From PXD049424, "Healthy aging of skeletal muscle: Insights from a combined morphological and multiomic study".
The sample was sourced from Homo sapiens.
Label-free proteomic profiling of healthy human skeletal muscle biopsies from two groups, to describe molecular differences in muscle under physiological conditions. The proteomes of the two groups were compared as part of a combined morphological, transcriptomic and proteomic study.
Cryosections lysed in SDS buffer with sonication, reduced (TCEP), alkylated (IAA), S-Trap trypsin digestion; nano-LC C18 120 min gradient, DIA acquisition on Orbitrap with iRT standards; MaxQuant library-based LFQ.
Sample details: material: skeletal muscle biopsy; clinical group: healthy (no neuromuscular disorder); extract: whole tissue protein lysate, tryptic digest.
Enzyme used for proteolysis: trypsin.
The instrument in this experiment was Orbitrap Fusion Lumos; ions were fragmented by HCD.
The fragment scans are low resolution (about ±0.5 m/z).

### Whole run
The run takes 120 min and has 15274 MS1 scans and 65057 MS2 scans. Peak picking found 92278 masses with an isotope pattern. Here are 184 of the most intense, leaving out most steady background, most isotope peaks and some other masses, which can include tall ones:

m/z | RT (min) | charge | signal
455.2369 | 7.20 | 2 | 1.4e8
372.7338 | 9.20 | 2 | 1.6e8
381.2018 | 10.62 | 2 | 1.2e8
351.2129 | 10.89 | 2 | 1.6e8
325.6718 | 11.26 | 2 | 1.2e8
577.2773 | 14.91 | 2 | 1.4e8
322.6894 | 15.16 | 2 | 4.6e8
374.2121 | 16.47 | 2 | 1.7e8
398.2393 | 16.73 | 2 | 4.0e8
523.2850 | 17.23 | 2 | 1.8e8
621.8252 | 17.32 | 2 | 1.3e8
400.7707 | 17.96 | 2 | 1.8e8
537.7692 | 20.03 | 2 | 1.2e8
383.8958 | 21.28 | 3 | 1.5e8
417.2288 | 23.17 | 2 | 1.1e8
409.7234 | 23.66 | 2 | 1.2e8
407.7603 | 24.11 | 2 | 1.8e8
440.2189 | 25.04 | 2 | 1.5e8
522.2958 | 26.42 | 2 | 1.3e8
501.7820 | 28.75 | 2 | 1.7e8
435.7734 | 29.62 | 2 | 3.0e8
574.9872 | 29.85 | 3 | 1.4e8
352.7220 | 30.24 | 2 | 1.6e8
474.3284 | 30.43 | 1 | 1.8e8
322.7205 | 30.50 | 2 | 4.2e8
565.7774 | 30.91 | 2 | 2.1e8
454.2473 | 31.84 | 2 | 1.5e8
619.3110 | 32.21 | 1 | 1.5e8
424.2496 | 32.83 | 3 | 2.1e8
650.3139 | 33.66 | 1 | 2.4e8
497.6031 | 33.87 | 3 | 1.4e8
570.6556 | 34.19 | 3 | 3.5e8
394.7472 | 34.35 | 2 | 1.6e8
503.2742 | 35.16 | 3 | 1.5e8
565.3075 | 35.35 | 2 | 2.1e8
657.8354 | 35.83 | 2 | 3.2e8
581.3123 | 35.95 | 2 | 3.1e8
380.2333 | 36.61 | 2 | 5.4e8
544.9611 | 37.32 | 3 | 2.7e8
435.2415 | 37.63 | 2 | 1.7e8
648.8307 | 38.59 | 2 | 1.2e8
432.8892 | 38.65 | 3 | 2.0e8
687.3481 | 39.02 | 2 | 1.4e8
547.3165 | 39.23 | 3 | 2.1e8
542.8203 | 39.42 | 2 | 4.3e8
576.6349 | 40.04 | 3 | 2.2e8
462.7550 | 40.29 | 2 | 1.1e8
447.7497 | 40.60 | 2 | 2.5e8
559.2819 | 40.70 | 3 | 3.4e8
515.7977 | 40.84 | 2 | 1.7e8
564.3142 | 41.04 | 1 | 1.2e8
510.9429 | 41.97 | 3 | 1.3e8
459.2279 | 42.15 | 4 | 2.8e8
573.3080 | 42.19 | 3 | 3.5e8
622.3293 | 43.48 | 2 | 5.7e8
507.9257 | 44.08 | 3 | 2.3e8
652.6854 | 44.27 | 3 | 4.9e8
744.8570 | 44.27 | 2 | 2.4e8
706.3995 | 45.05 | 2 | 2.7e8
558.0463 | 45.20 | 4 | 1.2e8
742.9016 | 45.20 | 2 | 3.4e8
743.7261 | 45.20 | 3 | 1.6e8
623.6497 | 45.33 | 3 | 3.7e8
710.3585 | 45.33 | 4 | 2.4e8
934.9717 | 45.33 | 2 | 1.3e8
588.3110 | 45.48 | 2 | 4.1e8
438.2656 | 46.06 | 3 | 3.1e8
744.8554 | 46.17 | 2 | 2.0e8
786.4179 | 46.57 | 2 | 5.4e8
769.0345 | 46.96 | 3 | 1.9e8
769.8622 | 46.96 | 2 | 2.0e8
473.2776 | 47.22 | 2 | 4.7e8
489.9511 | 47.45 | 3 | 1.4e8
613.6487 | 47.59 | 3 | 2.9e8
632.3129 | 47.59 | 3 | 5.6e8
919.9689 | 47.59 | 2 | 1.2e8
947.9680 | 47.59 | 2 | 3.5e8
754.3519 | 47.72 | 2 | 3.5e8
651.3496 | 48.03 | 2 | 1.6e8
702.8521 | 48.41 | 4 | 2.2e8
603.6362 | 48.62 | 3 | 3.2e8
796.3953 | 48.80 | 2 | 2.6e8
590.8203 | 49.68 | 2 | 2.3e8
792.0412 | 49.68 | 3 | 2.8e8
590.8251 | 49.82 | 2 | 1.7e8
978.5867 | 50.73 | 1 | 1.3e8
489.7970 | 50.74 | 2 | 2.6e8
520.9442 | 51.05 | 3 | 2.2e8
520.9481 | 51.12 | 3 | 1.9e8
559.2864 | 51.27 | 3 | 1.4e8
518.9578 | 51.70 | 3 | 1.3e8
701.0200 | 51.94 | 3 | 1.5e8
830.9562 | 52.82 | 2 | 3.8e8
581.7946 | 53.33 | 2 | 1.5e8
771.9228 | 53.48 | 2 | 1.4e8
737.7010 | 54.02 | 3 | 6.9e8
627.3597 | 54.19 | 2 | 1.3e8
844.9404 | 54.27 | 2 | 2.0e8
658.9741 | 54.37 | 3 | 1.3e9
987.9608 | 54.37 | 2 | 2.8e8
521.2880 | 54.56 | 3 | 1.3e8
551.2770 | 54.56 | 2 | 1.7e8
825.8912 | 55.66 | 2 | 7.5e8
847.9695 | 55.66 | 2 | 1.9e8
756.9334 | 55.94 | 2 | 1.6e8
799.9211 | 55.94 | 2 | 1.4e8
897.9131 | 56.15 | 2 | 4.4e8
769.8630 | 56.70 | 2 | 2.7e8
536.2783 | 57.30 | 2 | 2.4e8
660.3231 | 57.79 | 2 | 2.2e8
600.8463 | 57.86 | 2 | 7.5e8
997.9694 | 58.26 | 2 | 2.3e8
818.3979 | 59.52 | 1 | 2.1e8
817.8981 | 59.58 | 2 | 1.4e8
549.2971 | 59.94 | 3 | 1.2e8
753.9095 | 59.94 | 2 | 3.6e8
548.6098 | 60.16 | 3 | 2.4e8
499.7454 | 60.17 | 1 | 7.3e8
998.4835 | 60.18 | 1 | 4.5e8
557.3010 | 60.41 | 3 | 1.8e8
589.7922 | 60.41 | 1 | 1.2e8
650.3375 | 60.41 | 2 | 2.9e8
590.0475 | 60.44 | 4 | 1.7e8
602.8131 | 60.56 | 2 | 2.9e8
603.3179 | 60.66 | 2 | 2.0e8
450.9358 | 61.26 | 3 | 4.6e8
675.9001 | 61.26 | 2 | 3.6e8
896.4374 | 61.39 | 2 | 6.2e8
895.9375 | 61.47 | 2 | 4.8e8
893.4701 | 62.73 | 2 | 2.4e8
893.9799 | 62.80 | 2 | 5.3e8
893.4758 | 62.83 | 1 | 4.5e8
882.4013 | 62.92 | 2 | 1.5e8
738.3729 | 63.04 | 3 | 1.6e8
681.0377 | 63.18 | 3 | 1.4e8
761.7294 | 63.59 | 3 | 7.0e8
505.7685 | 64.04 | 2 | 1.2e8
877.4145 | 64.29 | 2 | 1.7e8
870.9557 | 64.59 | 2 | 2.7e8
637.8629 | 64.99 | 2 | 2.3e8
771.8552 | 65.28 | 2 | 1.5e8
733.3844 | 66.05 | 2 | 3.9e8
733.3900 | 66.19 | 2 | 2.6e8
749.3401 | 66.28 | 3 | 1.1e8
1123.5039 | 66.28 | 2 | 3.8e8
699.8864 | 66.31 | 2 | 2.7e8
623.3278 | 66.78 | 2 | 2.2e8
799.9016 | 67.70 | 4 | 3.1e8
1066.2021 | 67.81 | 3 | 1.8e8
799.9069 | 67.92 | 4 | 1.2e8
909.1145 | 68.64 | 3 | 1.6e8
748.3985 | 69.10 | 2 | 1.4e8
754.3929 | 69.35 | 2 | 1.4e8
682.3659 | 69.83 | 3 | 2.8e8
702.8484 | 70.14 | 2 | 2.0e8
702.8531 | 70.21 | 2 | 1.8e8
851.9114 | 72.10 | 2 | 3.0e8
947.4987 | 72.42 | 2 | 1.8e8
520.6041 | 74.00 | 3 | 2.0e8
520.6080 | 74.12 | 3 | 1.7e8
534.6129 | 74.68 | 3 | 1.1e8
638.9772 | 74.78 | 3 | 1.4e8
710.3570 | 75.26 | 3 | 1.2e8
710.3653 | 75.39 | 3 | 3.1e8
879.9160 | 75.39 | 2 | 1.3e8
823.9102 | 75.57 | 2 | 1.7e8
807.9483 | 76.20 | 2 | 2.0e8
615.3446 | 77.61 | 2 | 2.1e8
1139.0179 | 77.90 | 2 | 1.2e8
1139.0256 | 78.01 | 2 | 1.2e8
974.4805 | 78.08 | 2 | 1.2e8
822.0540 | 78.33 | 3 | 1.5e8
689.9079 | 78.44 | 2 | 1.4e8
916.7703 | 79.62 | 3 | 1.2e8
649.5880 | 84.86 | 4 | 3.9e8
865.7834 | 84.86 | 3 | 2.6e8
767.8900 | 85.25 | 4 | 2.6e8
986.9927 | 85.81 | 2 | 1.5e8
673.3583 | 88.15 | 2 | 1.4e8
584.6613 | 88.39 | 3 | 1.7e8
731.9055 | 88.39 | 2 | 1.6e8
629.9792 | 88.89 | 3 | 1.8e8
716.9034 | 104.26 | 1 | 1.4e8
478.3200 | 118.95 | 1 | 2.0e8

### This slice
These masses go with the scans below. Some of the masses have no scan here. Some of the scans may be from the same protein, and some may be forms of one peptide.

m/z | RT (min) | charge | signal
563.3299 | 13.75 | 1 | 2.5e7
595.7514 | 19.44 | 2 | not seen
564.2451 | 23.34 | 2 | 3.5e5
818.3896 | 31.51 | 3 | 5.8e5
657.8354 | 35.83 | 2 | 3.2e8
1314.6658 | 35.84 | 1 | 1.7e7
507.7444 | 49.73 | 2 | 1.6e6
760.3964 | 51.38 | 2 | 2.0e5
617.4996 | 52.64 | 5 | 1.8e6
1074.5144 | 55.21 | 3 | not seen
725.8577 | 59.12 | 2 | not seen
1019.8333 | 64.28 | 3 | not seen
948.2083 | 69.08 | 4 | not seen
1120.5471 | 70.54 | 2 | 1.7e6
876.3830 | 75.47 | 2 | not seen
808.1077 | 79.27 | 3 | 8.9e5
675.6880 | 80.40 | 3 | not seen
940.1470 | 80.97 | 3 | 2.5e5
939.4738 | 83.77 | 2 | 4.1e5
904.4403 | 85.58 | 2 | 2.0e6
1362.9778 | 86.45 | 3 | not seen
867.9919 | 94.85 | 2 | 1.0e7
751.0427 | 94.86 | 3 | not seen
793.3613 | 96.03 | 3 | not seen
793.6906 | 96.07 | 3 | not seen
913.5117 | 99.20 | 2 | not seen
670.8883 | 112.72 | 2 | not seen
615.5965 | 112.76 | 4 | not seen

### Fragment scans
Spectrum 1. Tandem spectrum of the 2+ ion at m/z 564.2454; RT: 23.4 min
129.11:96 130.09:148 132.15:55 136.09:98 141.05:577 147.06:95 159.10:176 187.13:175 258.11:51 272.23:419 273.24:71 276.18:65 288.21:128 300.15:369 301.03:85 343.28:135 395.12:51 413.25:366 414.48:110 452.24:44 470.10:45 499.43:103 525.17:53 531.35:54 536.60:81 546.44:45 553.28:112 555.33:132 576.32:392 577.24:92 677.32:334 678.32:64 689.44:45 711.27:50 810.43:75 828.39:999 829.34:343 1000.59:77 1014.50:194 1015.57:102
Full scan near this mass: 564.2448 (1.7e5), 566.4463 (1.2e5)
Marked peaks: 129.11 is y1-H2O, 130.09 is y1-NH3, 136.09 is imm(Y), 147.06 is y1, 159.10 is imm(W), 258.11 is y2-H2O, 272.23 is a2, 276.18 is y2, 300.15 is b2, 395.12 is y3-H2O, 413.25 is y3, 555.33 is prec-H2O++, 576.32 is y4, 577.24 is y4 M+1, 677.32 is y5, 678.32 is y5 M+1, 810.43 is y6-H2O, 828.39 is y6, 829.34 is y6 M+1, 1014.50 is y7, 1015.57 is y7 M+1
Candidates, best first: {"LWC[Trioxidation]TYHEK": "90%"}
Protein: Aldo-keto reductase family 1 member B1 (AKR1B1, P15121)

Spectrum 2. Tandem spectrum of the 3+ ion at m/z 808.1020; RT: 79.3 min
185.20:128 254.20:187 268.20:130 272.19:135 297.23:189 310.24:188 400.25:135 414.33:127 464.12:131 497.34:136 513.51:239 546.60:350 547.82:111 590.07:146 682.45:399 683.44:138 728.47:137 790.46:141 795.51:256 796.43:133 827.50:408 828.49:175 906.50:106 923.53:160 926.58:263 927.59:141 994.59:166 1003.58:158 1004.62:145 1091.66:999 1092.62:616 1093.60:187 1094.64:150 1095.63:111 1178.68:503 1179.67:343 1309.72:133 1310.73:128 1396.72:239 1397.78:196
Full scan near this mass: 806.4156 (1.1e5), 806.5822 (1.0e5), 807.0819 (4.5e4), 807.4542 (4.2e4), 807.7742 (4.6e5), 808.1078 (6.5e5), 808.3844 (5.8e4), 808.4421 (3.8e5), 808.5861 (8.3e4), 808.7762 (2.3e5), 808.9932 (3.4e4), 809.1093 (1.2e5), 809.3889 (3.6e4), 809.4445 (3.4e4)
Marked peaks: 254.20 is b3-H2O, 272.19 is b3, 310.24 is y2, 414.33 is b9++, 513.51 is b11++ or b5, 546.60 is y10++, 590.07 is y11++, 682.45 is y6, 683.44 is y6 M+1, 728.47 is b8, 795.51 is y7, 796.43 is y7 M+1, 827.50 is b9, 828.49 is b9 M+1, 906.50 is y8-NH3, 923.53 is y8, 926.58 is b10, 927.59 is b10 M+1, 994.59 is y9, 1091.66 is y10, 1092.62 is y10 M+1, 1178.68 is y11, 1179.67 is y11 M+1, 1309.72 is y12, 1310.73 is y12 M+1, 1396.72 is y13, 1397.78 is y13 M+1
Candidates, best first: {"ISALQSAGVVVSMSPAQLGTTIYK isolated at M+1": "55%", "ISALQ[Deamidated]SAGVVVSMSPAQLGTTIYK": "10%"}
Protein: Succinate--CoA ligase [ADP/GDP-forming] subunit alpha, mitochondrial (SUCLG1, P53597), if the peptide is right

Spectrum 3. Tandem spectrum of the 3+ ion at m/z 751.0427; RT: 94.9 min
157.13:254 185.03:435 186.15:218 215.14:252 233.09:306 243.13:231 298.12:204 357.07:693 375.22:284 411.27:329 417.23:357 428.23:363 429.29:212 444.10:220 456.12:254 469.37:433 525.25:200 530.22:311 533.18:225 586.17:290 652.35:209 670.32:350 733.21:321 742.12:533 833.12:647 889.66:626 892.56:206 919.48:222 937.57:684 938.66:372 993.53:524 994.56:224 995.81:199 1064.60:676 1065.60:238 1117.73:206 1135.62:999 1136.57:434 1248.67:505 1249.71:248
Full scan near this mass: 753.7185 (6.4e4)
Marked peaks: 157.13 is y1-H2O, 233.09 is a2, 243.13 is b2-H2O, 375.22 is b3, 417.23 is y11+++, 533.18 is y9++, 670.32 is b6-H2O, 833.12 is y14++, 889.66 is y15++, 892.56 is y7, 993.53 is y8, 994.56 is y8 M+1, 995.81 is y17++, 1064.60 is y9, 1065.60 is y9 M+1, 1135.62 is y10, 1136.57 is y10 M+1, 1248.67 is y11, 1249.71 is y11 M+1
Candidates, best first: {"EMNVLTEWLAATDMELTKR": "99%"}
Protein: Dystrophin (DMD, P11532)

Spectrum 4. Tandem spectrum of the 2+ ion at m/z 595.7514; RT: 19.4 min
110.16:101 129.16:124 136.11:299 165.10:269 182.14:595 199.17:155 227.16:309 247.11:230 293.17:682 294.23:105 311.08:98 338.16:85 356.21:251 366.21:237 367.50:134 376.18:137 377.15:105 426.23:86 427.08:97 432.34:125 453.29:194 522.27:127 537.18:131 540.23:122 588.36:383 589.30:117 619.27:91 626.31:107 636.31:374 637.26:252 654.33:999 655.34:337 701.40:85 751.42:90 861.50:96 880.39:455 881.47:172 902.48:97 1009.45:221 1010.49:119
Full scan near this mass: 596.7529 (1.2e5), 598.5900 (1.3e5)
Marked peaks: 110.16 is imm(H), 136.11 is imm(Y), 165.10 is y1-NH3, 182.14 is y1, 293.17 is y2-H2O, 311.08 is y2, 338.16 is a3, 366.21 is b3, 376.18 is b7++, 453.29 is b4, 522.27 is b5-H2O, 537.18 is y4, 540.23 is b5, 626.31 is a6, 636.31 is b6-H2O, 654.33 is b6, 655.34 is b6 M+1, 751.42 is b7, 880.39 is b8, 881.47 is b8 M+1, 1009.45 is b9, 1010.49 is b9 M+1
Candidates, best first: {"DLHSSNPEEY": "99%"}
Protein: Isoform 7 of Myosin-binding protein C, slow-type (MYBPC1, Q00872-7)

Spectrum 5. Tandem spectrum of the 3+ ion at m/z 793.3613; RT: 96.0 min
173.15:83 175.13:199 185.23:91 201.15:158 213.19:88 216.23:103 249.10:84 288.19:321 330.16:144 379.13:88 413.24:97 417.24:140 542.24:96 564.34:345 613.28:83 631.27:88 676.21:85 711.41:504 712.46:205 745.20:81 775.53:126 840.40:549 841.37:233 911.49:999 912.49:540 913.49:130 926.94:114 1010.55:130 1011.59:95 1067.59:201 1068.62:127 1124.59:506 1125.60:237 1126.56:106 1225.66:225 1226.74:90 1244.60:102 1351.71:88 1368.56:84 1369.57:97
Marked peaks: 175.13 is y1, 201.15 is a3, 216.23 is b5++, 288.19 is y2, 330.16 is b4, 413.24 is b5-H2O, 417.24 is y3, 542.24 is b6-H2O, 564.34 is y4, 613.28 is y11++ or b7-H2O, 631.27 is b7, 711.41 is y5, 712.46 is y5 M+1, 745.20 is b8-NH3, 840.40 is y6, 841.37 is y6 M+1, 911.49 is y7, 912.49 is y7 M+1, 1010.55 is y8, 1011.59 is y8 M+1, 1067.59 is y9, 1068.62 is y9 M+1, 1124.59 is y10, 1125.60 is y10 M+1, 1225.66 is y11, 1226.74 is y11 M+1, 1368.56 is b14
Candidates, best first: {"GGNTTEAMEDFTGGVAEFFEIR": "99%"}
Protein: Calpain-3 (CAPN3, P20807)

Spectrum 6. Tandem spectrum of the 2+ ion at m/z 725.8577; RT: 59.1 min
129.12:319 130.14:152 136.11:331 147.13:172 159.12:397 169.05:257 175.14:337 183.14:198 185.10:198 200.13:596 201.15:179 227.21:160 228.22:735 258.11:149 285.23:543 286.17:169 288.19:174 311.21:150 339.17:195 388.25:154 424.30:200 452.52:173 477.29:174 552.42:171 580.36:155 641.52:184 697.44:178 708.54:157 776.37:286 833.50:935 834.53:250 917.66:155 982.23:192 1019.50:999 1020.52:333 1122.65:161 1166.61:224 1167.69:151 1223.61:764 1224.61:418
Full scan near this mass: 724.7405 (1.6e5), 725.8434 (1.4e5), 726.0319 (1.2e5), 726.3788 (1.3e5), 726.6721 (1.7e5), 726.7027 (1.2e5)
Marked peaks: 159.12 is imm(W), 175.14 is y1, 200.13 is a2, 228.22 is b2, 285.23 is b3, 477.29 is y4, 776.37 is y7, 833.50 is y8, 834.53 is y8 M+1, 1019.50 is y9, 1020.52 is y9 M+1, 1166.61 is y10, 1167.69 is y10 M+1, 1223.61 is y11, 1224.61 is y11 M+1
Candidates, best first: {"NLGFWGGLESSQR": "99%"}
Protein: Isoform 2 of Voltage-dependent L-type calcium channel subunit beta-1 (CACNB1, Q02641-2)

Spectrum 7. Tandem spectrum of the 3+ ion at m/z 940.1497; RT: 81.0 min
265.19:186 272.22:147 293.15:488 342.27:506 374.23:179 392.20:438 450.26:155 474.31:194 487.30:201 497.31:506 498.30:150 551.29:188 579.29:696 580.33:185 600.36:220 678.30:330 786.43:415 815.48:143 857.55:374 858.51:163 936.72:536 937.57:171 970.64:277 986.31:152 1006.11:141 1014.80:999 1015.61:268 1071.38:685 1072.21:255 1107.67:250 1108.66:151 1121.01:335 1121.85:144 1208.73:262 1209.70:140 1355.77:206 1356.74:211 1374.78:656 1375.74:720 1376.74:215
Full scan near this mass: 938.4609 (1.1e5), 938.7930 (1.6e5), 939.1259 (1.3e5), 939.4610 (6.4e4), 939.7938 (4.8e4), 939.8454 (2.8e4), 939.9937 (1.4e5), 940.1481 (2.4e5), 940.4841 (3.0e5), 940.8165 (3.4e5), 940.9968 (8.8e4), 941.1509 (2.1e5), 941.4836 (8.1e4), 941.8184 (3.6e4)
Marked peaks: 272.22 is y2, 450.26 is b4, 474.31 is b9++, 487.30 is y4, 551.29 is a5, 579.29 is b5, 580.33 is b5 M+1, 600.36 is y5, 678.30 is b6, 786.43 is y6, 857.55 is y7, 858.51 is y7 M+1, 936.72 is y16++, 970.64 is y8, 986.31 is y17++, 1014.80 is y18++, 1071.38 is y19++, 1107.67 is y9, 1108.66 is y9 M+1, 1121.01 is y20++, 1208.73 is y10, 1209.70 is y10 M+1, 1355.77 is y11, 1356.74 is y11 M+1
Candidates, best first: {"KLGC[Trioxidation]EVLGVSVDSQFTHLAWINTPR": "85%"}
Protein: Peroxiredoxin-2 (PRDX2, P32119)

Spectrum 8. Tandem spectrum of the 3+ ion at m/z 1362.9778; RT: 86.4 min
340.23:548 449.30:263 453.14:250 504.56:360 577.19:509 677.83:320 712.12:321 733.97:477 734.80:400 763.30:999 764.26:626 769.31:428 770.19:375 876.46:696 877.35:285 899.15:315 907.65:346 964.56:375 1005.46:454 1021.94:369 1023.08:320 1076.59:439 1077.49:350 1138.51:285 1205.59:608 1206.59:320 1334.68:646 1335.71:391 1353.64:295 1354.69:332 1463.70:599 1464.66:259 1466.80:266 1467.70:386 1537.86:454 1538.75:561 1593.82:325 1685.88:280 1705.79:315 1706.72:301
Marked peaks: 449.30 is y5, 504.56 is b10++, 577.19 is y6, 733.97 is b14++, 763.30 is y8, 764.26 is y8 M+1, 769.31 is b15++, 876.46 is y9, 877.35 is y9 M+1, 907.65 is b17++, 1005.46 is y10, 1021.94 is b19++, 1076.59 is y11, 1077.49 is y11 M+1, 1138.51 is b11, 1205.59 is y12, 1206.59 is y12 M+1, 1334.68 is y13, 1335.71 is y13 M+1, 1353.64 is b13, 1463.70 is y14, 1464.66 is y14 M+1, 1466.80 is b14, 1537.86 is b15, 1705.79 is y16, 1706.72 is y16 M+1
Candidates, best first: {"RPTPPASGNEMTNLAFELDPLELEEEEAELGEQSGSAK isolated at M+1": "40%", "RPTPPASGNEMTN[Deamidated]LAFELDPLELEEEEAELGEQSGSAK": "40%"}
Protein: Isoform 2 of Voltage-dependent L-type calcium channel subunit beta-1 (CACNB1, Q02641-2), if the peptide is right

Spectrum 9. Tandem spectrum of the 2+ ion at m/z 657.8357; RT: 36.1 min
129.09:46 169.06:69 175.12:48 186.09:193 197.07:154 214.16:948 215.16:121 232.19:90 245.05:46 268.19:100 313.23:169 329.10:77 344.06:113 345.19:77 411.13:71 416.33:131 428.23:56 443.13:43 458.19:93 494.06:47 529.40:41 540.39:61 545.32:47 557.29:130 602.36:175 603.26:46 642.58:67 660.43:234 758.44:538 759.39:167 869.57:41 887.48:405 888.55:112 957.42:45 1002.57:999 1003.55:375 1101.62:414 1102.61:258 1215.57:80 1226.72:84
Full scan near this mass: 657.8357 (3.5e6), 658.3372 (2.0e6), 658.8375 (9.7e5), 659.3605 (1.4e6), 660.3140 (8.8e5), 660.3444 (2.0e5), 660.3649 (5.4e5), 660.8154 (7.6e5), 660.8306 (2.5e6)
Marked peaks: 175.12 is y1, 186.09 is a2, 197.07 is b2-NH3, 214.16 is b2, 232.19 is y2, 313.23 is b3, 411.13 is b4-NH3, 416.33 is y4, 428.23 is b4, 529.40 is a5, 540.39 is b5-NH3, 545.32 is y5, 557.29 is b5, 602.36 is y6, 603.26 is y6 M+1, 758.44 is y8, 759.39 is y8 M+1, 869.57 is y9-H2O, 887.48 is y9, 888.55 is y9 M+1, 1002.57 is y10, 1003.55 is y10 M+1, 1101.62 is y11, 1102.61 is y11 M+1, 1215.57 is y12
Candidates, best first: {"VNVDEVGGEALGR": "99%"}
Protein: Hemoglobin subunit beta (HBB, P68871) (or a close relative)

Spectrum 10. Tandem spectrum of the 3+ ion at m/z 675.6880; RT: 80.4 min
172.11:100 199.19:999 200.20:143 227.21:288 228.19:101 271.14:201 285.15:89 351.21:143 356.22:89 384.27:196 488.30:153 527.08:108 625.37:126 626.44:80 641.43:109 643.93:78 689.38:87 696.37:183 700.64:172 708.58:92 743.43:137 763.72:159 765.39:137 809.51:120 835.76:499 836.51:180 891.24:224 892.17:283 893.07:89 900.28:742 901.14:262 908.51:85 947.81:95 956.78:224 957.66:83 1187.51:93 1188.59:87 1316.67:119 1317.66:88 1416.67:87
Marked peaks: 199.19 is a2, 227.21 is b2, 351.21 is y3, 488.30 is y4, 625.37 is y5, 696.37 is y6, 708.58 is y10++, 809.51 is y7, 900.28 is y14++, 908.51 is y8, 956.78 is y15++, 1316.67 is y9, 1317.66 is y9 M+1
Candidates, best first: {"LLGNVLVC[Glutathione]VLAHHFGK": "90%"}
Protein: Hemoglobin subunit beta (HBB, P68871) (or a close relative)

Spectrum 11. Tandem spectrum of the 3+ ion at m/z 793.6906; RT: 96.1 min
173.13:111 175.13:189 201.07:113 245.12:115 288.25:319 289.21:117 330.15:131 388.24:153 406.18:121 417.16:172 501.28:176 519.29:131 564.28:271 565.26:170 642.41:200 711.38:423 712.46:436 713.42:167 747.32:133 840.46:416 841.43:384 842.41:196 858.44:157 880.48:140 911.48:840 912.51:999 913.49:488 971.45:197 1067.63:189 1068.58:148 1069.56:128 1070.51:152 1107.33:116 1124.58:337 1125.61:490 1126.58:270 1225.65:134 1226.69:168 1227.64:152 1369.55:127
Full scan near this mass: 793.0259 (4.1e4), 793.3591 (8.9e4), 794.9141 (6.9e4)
Marked peaks: 175.13 is y1, 201.07 is a3, 288.25 is y2, 330.15 is b4, 417.16 is y3, 564.28 is y4, 711.38 is y5, 840.46 is y6, 911.48 is y7, 1067.63 is y9, 1068.58 is y9 M+1, 1124.58 is y10, 1225.65 is y11
Candidates, best first: {"GGNTTEAMEDFTGGVAEFFEIR isolated at M+1": "30%", "GGN[Deamidated]TTEAMEDFTGGVAEFFEIR": "10%"}
Protein: Calpain-3 (CAPN3, P20807), if the peptide is right

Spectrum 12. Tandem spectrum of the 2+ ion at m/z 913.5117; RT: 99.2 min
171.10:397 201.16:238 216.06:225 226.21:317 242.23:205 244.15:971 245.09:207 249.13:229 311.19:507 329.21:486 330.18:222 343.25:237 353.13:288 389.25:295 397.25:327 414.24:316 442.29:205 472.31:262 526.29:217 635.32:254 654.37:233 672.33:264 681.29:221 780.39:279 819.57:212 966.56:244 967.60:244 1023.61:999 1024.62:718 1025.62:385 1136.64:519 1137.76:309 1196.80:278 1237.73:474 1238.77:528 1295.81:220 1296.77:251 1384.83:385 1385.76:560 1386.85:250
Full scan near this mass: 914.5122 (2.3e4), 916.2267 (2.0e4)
Marked peaks: 171.10 is b2, 226.21 is y2-H2O, 242.23 is b3, 244.15 is y2, 311.19 is b4-H2O, 329.21 is b4, 343.25 is y3, 442.29 is b5, 472.31 is y4, 635.32 is y5, 672.33 is b7-H2O, 819.57 is y7, 966.56 is y8, 1023.61 is y9, 1024.62 is y9 M+1, 1136.64 is y10, 1137.76 is y10 M+1, 1237.73 is y11, 1384.83 is y12
Candidates, best first: {"LGASLFTIGFAIYEVPK": "99%"}
Protein: Calpain-3 (CAPN3, P20807)

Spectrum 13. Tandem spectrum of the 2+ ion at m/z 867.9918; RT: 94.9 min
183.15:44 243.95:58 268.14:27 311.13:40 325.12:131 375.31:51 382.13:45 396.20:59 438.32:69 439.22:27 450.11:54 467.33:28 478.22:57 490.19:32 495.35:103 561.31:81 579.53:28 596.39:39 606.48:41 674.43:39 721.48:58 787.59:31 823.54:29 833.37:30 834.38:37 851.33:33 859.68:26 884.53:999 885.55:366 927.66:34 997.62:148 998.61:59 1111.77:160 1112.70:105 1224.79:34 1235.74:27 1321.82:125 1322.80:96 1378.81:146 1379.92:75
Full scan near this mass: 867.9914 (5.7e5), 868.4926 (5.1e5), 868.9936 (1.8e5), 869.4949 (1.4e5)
Marked peaks: 375.31 is y3, 396.20 is b5-H2O, 490.19 is y4, 561.31 is y5, 596.39 is a7, 606.48 is b7-H2O, 674.43 is y6, 721.48 is b8-NH3, 787.59 is y7, 823.54 is a9, 833.37 is b9-H2O, 834.38 is b9-NH3, 851.33 is b9, 884.53 is y8, 885.55 is y8 M+1, 997.62 is y9, 998.61 is y9 M+1, 1111.77 is y10, 1112.70 is y10 M+1, 1224.79 is y11, 1321.82 is y12, 1322.80 is y12 M+1, 1378.81 is y13, 1379.92 is y13 M+1
Candidates, best first: {"EGGLGPLNIPLLADVTR": "99%"}
Protein: Peroxiredoxin-2 (PRDX2, P32119)

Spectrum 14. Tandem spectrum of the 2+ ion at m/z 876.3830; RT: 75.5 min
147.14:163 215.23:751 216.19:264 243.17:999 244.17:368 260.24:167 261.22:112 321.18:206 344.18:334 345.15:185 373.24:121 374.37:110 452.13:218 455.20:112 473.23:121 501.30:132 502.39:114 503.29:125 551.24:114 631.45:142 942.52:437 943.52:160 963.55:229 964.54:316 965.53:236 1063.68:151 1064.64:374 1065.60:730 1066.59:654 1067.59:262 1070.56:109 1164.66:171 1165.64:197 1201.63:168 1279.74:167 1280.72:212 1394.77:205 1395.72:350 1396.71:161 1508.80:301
Marked peaks: 147.14 is y1, 243.17 is y2-H2O, 963.55 is y9, 1394.77 is y13
Candidates, best first: {"RSISC[Carbamidomethyl]PSC[Carbamidomethyl]NGQADGNK isolated at M+1": "45%", "RSISC[Carbamidomethyl]PSC[Carbamidomethyl]N[Deamidated]GQADGNK": "10%", "C[Carbamidomethyl]YMYQARDLAAM[Oxidation]DK": "5%"}
Protein: Teneurin-3 (TENM3, Q9P273), if the peptide is right

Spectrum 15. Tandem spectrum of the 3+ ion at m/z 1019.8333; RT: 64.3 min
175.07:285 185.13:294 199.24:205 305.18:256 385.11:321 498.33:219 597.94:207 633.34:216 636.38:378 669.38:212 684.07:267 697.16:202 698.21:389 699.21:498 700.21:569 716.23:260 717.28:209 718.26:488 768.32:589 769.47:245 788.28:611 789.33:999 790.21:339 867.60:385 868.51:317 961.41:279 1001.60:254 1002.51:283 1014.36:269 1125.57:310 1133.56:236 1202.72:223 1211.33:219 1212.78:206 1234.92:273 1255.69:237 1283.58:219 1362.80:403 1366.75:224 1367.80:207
Marked peaks: 305.18 is y3, 385.11 is b3 or b8++, 636.38 is y6, 669.38 is b7, 684.07 is b14-H2O++, 768.32 is b8, 769.47 is b8 M+1, 867.60 is b9, 961.41 is y9, 1014.36 is y10-H2O, 1125.57 is b11, 1133.56 is y11, 1211.33 is b23++, 1212.78 is b12, 1255.69 is a13, 1283.58 is b13, 1362.80 is y13, 1366.75 is b14-H2O, 1367.80 is b14-H2O M+1
Candidates, best first: {"RLDVGGAVVEESATYFQTTAHSTPFSASK isolated at M+1": "55%", "RLDVGGAVVEESATYFQ[Deamidated]TTAHSTPFSASK": "30%"}
Protein: Muscular LMNA-interacting protein (MLIP, Q5VWP3)

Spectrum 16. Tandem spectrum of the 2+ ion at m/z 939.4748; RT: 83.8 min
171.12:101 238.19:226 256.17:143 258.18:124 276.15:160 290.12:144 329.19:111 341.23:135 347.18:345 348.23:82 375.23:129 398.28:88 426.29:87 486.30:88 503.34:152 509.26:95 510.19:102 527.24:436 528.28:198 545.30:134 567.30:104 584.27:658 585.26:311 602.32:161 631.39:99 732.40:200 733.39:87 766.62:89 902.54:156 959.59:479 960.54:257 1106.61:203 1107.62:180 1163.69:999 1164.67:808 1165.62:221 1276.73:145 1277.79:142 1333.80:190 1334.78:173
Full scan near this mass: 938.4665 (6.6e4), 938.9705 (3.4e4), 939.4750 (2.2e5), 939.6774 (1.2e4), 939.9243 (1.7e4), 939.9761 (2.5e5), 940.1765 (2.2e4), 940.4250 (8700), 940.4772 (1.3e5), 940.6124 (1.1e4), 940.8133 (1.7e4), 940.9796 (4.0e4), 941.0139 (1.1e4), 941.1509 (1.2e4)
Marked peaks: 258.18 is y2-H2O, 276.15 is y2, 290.12 is b2, 329.19 is b3-H2O, 347.18 is b3, 375.23 is y3, 426.29 is b4-H2O, 486.30 is y4-NH3, 503.34 is y4, 527.24 is b5-H2O, 545.30 is b5, 584.27 is b6-H2O, 585.26 is b6-H2O M+1, 602.32 is b6, 631.39 is y5, 732.40 is y6, 733.39 is y6 M+1, 766.62 is y15++, 902.54 is y8, 959.59 is y9, 960.54 is y9 M+1, 1106.61 is y10, 1107.62 is y10 M+1, 1163.69 is y11, 1164.67 is y11 M+1, 1276.73 is y12, 1277.79 is y12 M+1, 1333.80 is y13, 1334.78 is y13 M+1
Candidates, best first: {"[Formyl]-NFGPTGIGFGGLTQQVEK": "85%"}
Protein: Cysteine and glycine-rich protein 3 (CSRP3, P50461)

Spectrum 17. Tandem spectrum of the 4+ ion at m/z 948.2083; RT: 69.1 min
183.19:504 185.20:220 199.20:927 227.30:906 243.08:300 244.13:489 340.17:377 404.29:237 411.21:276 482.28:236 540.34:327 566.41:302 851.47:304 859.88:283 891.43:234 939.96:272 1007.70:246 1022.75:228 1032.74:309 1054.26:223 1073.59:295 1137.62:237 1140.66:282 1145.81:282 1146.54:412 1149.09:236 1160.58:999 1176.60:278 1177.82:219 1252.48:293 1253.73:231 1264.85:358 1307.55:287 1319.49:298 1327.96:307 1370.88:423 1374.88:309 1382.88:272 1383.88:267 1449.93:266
Marked peaks: 199.20 is a2, 227.30 is b2, 404.29 is y4, 566.41 is b5, 891.43 is y8, 1032.74 is y27+++, 1137.62 is y10, 1145.81 is y30+++, 1176.60 is y20-H2O++ or b31-H2O+++, 1252.48 is y11, 1264.85 is b11, 1327.96 is y23++, 1382.88 is y24-H2O++
Candidates, best first: {"LLEPLEAEIQQGVNLKEEDFNKDMN[Deamidated]EDNEGTVK": "60%", "LLEPLEAEIQ[Deamidated]QGVNLKEEDFNKDMNEDNEGTVK": "5%", "LLEPLEAEIQQGVNLKEEDFNKDMNEDN[Deamidated]EGTVK": "5%"}
Protein: Dystrophin (DMD, P11532), if the peptide is right

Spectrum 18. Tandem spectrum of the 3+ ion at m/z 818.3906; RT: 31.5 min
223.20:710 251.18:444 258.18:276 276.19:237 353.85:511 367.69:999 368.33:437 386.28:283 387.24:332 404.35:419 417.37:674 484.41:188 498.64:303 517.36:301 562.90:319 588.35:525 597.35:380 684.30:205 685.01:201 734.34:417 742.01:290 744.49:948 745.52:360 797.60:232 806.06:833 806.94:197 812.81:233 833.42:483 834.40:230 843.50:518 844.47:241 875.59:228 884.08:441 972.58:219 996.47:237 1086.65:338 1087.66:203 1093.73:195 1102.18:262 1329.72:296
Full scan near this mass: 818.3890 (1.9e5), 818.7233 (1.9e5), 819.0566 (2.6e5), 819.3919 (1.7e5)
Marked peaks: 223.20 is a2, 251.18 is b2, 258.18 is y2-H2O, 276.19 is y2, 367.69 is b6++, 386.28 is y3-H2O, 387.24 is y3-NH3, 404.35 is y3, 417.37 is b7++, 498.64 is b8++, 517.36 is y4, 562.90 is b9++, 588.35 is y5, 597.35 is b5, 684.30 is b11++ or b18+++, 734.34 is b6, 744.49 is y7, 745.52 is y7 M+1, 806.06 is b13++, 812.81 is prec-H2O+++, 833.42 is b7, 834.40 is b7 M+1, 843.50 is y8, 844.47 is y8 M+1, 884.08 is b15++, 972.58 is y9, 996.47 is b8, 1086.65 is y10, 1087.66 is y10 M+1, 1102.18 is y19++, 1329.72 is y12
Candidates, best first: {"HIDC[Carbamidomethyl]AHVYQNENEVGVAIQEK": "99%"}
Protein: Aldo-keto reductase family 1 member B1 (AKR1B1, P15121)

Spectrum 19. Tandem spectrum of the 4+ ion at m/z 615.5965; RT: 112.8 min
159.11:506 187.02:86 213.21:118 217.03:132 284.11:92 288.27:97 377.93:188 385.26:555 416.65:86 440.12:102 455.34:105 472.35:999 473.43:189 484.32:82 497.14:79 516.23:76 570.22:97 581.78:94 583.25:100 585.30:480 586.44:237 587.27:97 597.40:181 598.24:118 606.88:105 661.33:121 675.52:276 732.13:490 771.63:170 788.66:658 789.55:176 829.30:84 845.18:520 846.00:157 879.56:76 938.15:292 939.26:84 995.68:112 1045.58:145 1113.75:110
Marked peaks: 159.11 is imm(W), 288.27 is y2, 385.26 is y3, 416.65 is y10+++, 455.34 is y4-NH3, 472.35 is y4, 473.43 is y4 M+1, 585.30 is y5, 586.44 is y5 M+1, 606.88 is b10++, 675.52 is b11++, 732.13 is b12++, 771.63 is y6, 788.66 is b13++, 845.18 is b14++, 938.15 is b15++
Candidates, best first: {"KLEDLEEQLNHLLLWLSPIR": "90%"}
Protein: Dystrophin (DMD, P11532)

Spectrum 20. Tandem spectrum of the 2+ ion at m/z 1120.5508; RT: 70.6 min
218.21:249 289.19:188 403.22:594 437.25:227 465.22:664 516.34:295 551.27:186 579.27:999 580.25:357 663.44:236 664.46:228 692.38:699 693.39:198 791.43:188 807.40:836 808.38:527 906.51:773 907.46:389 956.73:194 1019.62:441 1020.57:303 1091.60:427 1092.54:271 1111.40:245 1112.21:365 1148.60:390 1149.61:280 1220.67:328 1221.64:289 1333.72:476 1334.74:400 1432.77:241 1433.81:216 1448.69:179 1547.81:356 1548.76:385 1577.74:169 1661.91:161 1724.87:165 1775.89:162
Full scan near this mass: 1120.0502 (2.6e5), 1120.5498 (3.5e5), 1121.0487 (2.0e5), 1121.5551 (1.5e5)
Marked peaks: 551.27 is a5, 579.27 is b5, 580.25 is b5 M+1, 663.44 is y5, 807.40 is b7, 808.38 is b7 M+1, 906.51 is b8, 907.46 is b8 M+1, 1091.60 is b10, 1111.40 is prec-H2O++, 1148.60 is b11, 1334.74 is y13, 1448.69 is a15, 1577.74 is b16, 1661.91 is y16
Candidates, best first: {"QDGMFDLVANGGASLTLVFER": "85%"}
Protein: Teneurin-3 (TENM3, Q9P273)

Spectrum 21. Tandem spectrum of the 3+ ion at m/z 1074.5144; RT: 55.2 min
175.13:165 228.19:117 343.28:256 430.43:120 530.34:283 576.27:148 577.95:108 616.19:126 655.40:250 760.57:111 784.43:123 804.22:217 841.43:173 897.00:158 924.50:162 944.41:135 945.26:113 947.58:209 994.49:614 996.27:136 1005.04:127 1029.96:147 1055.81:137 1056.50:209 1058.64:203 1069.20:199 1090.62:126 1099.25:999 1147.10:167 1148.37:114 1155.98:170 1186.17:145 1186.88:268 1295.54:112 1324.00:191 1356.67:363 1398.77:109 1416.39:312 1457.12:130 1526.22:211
Marked peaks: 175.13 is y1, 228.19 is b3, 343.28 is y3, 576.27 is b6, 616.19 is b7-NH3, 655.40 is y6, 804.22 is y14++, 897.00 is y16++, 924.50 is b19-H2O++, 947.58 is y17++, 1005.04 is y18++, 1055.81 is y19++ or y30+++, 1058.64 is y9, 1099.25 is y20++, 1155.98 is b23++ or y21++, 1186.88 is y10, 1295.54 is y24++, 1324.00 is y25++, 1356.67 is y12, 1416.39 is y27++, 1526.22 is y29++
Candidates, best first: {"GIGYGQGAGC[Trioxidation]LSTDTGEHLGLQFQQSPKPAR": "85%"}
Protein: Cysteine and glycine-rich protein 3 (CSRP3, P50461)

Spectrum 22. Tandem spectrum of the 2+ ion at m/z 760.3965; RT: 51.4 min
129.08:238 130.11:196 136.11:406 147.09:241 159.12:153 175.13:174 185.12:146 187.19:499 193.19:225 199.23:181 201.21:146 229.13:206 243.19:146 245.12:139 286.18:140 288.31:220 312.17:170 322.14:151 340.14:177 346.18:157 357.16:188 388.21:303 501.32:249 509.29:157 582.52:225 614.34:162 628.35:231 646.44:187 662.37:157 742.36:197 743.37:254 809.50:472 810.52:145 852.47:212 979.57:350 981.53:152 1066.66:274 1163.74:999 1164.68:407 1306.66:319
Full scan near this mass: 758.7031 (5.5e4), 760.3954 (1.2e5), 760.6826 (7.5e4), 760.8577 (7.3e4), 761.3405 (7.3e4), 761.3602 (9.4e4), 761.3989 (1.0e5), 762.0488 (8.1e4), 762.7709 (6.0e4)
Marked peaks: 129.08 is b2, 136.11 is imm(Y), 175.13 is y1, 243.19 is b4, 245.12 is y2-NH3, 340.14 is b5-NH3, 357.16 is b5, 582.52 is y11++, 628.35 is y6-H2O, 646.44 is y6, 809.50 is y7, 810.52 is y7 M+1, 979.57 is y9, 1066.66 is y10, 1163.74 is y11, 1164.68 is y11 M+1
Candidates, best first: {"AGGGNPSGIYSAIISR": "99%"}
Protein: Calpain-3 (CAPN3, P20807)

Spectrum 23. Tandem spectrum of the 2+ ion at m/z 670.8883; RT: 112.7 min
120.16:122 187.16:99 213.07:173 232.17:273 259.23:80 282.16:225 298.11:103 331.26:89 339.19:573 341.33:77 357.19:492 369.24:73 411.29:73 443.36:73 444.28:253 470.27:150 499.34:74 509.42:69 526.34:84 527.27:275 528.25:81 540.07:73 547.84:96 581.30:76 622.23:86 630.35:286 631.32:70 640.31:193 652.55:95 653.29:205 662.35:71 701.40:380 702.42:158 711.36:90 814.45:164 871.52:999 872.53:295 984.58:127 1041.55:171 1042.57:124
Marked peaks: 213.07 is b2, 232.17 is y2, 282.16 is b3-H2O, 331.26 is y3, 339.19 is b4-H2O, 357.19 is b4, 444.28 is y4, 470.27 is b5, 499.34 is a6, 509.42 is b6-H2O, 527.27 is b6, 528.25 is b6 M+1, 630.35 is y5, 631.32 is y5 M+1, 640.31 is b7, 701.40 is y6, 702.42 is y6 M+1, 711.36 is b8, 814.45 is y7, 871.52 is y8, 872.53 is y8 M+1, 984.58 is y9, 1041.55 is y10, 1042.57 is y10 M+1
Candidates, best first: {"[Formyl]-IASGLGLAWIVGR": "90%"}
Protein: Glutathione S-transferase 3, mitochondrial (MGST3, O14880)

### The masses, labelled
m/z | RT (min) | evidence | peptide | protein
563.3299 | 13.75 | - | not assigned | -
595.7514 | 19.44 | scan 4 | DLHSSNPEEY | MYBPC1
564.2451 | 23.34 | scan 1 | LWC[Trioxidation]TYHEK | AKR1B1
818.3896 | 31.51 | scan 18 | HIDC[Carbamidomethyl]AHVYQNENEVGVAIQEK | AKR1B1
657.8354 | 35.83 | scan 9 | VNVDEVGGEALGR | HBB (or a close relative)
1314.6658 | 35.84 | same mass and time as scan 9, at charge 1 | VNVDEVGGEALGR | HBB (or a close relative)
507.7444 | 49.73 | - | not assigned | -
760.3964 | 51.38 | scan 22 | AGGGNPSGIYSAIISR | CAPN3
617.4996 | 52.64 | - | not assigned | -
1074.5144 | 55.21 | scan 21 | GIGYGQGAGC[Trioxidation]LSTDTGEHLGLQFQQSPKPAR | CSRP3
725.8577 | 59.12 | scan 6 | NLGFWGGLESSQR | CACNB1
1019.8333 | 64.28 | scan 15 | RLDVGGAVVEESATYFQTTAHSTPFSASK isolated at M+1 (uncertain) | MLIP
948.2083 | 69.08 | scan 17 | LLEPLEAEIQQGVNLKEEDFNKDMN[Deamidated]EDNEGTVK (uncertain) | DMD, if the peptide is right
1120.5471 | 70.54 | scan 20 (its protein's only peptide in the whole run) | QDGMFDLVANGGASLTLVFER | TENM3 (rests on one peptide)
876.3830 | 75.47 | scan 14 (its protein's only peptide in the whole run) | RSISC[Carbamidomethyl]PSC[Carbamidomethyl]NGQADGNK isolated at M+1 (only a guess) | TENM3, if the peptide is right (rests on one peptide)
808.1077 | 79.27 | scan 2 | ISALQSAGVVVSMSPAQLGTTIYK isolated at M+1 (uncertain) | SUCLG1, if the peptide is right
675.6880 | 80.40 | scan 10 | LLGNVLVC[Glutathione]VLAHHFGK | HBB (or a close relative)
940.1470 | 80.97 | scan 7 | KLGC[Trioxidation]EVLGVSVDSQFTHLAWINTPR | PRDX2
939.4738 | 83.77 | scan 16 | [Formyl]-NFGPTGIGFGGLTQQVEK | CSRP3
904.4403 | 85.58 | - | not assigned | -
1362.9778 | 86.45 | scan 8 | RPTPPASGNEMTNLAFELDPLELEEEEAELGEQSGSAK isolated at M+1 (only a guess) | CACNB1, if the peptide is right
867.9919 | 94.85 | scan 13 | EGGLGPLNIPLLADVTR | PRDX2
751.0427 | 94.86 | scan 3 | EMNVLTEWLAATDMELTKR | DMD
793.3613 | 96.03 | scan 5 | GGNTTEAMEDFTGGVAEFFEIR | CAPN3
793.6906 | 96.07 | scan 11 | GGNTTEAMEDFTGGVAEFFEIR isolated at M+1 (only a guess) | CAPN3, if the peptide is right
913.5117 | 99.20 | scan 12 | LGASLFTIGFAIYEVPK | CAPN3
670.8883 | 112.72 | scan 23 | [Formyl]-IASGLGLAWIVGR | MGST3
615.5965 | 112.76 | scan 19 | KLEDLEEQLNHLLLWLSPIR | DMD

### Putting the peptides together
- Scans 1 and 18: 2 peptides of Aldo-keto reductase family 1 member B1 (AKR1B1, P15121). These scans cover residues 42-62 and 79-86 of its 316 residues.
- Scans 3 and 19: 2 peptides of Dystrophin (DMD, P11532). These scans cover residues 1579-1597 and 2329-2348 of its 3685 residues. Scan 17 may belong here too.
- Scans 5, 12 and 22: 3 peptides of Calpain-3 (CAPN3, P20807). These scans cover residues 34-49, 221-242 and 495-511 of its 821 residues. Scan 11 may belong here too.
- Scans 7 and 13: 2 peptides of Peroxiredoxin-2 (PRDX2, P32119). These scans cover residues 67-91 and 93-109 of its 198 residues.
- Scans 9 and 10: 2 peptides of Hemoglobin subunit beta (HBB, P68871). These scans cover residues 19-31 and 106-121 of its 147 residues.
- Scans 16 and 21: 2 peptides of Cysteine and glycine-rich protein 3 (CSRP3, P50461). These scans cover residues 70-100 and 175-192 of its 194 residues.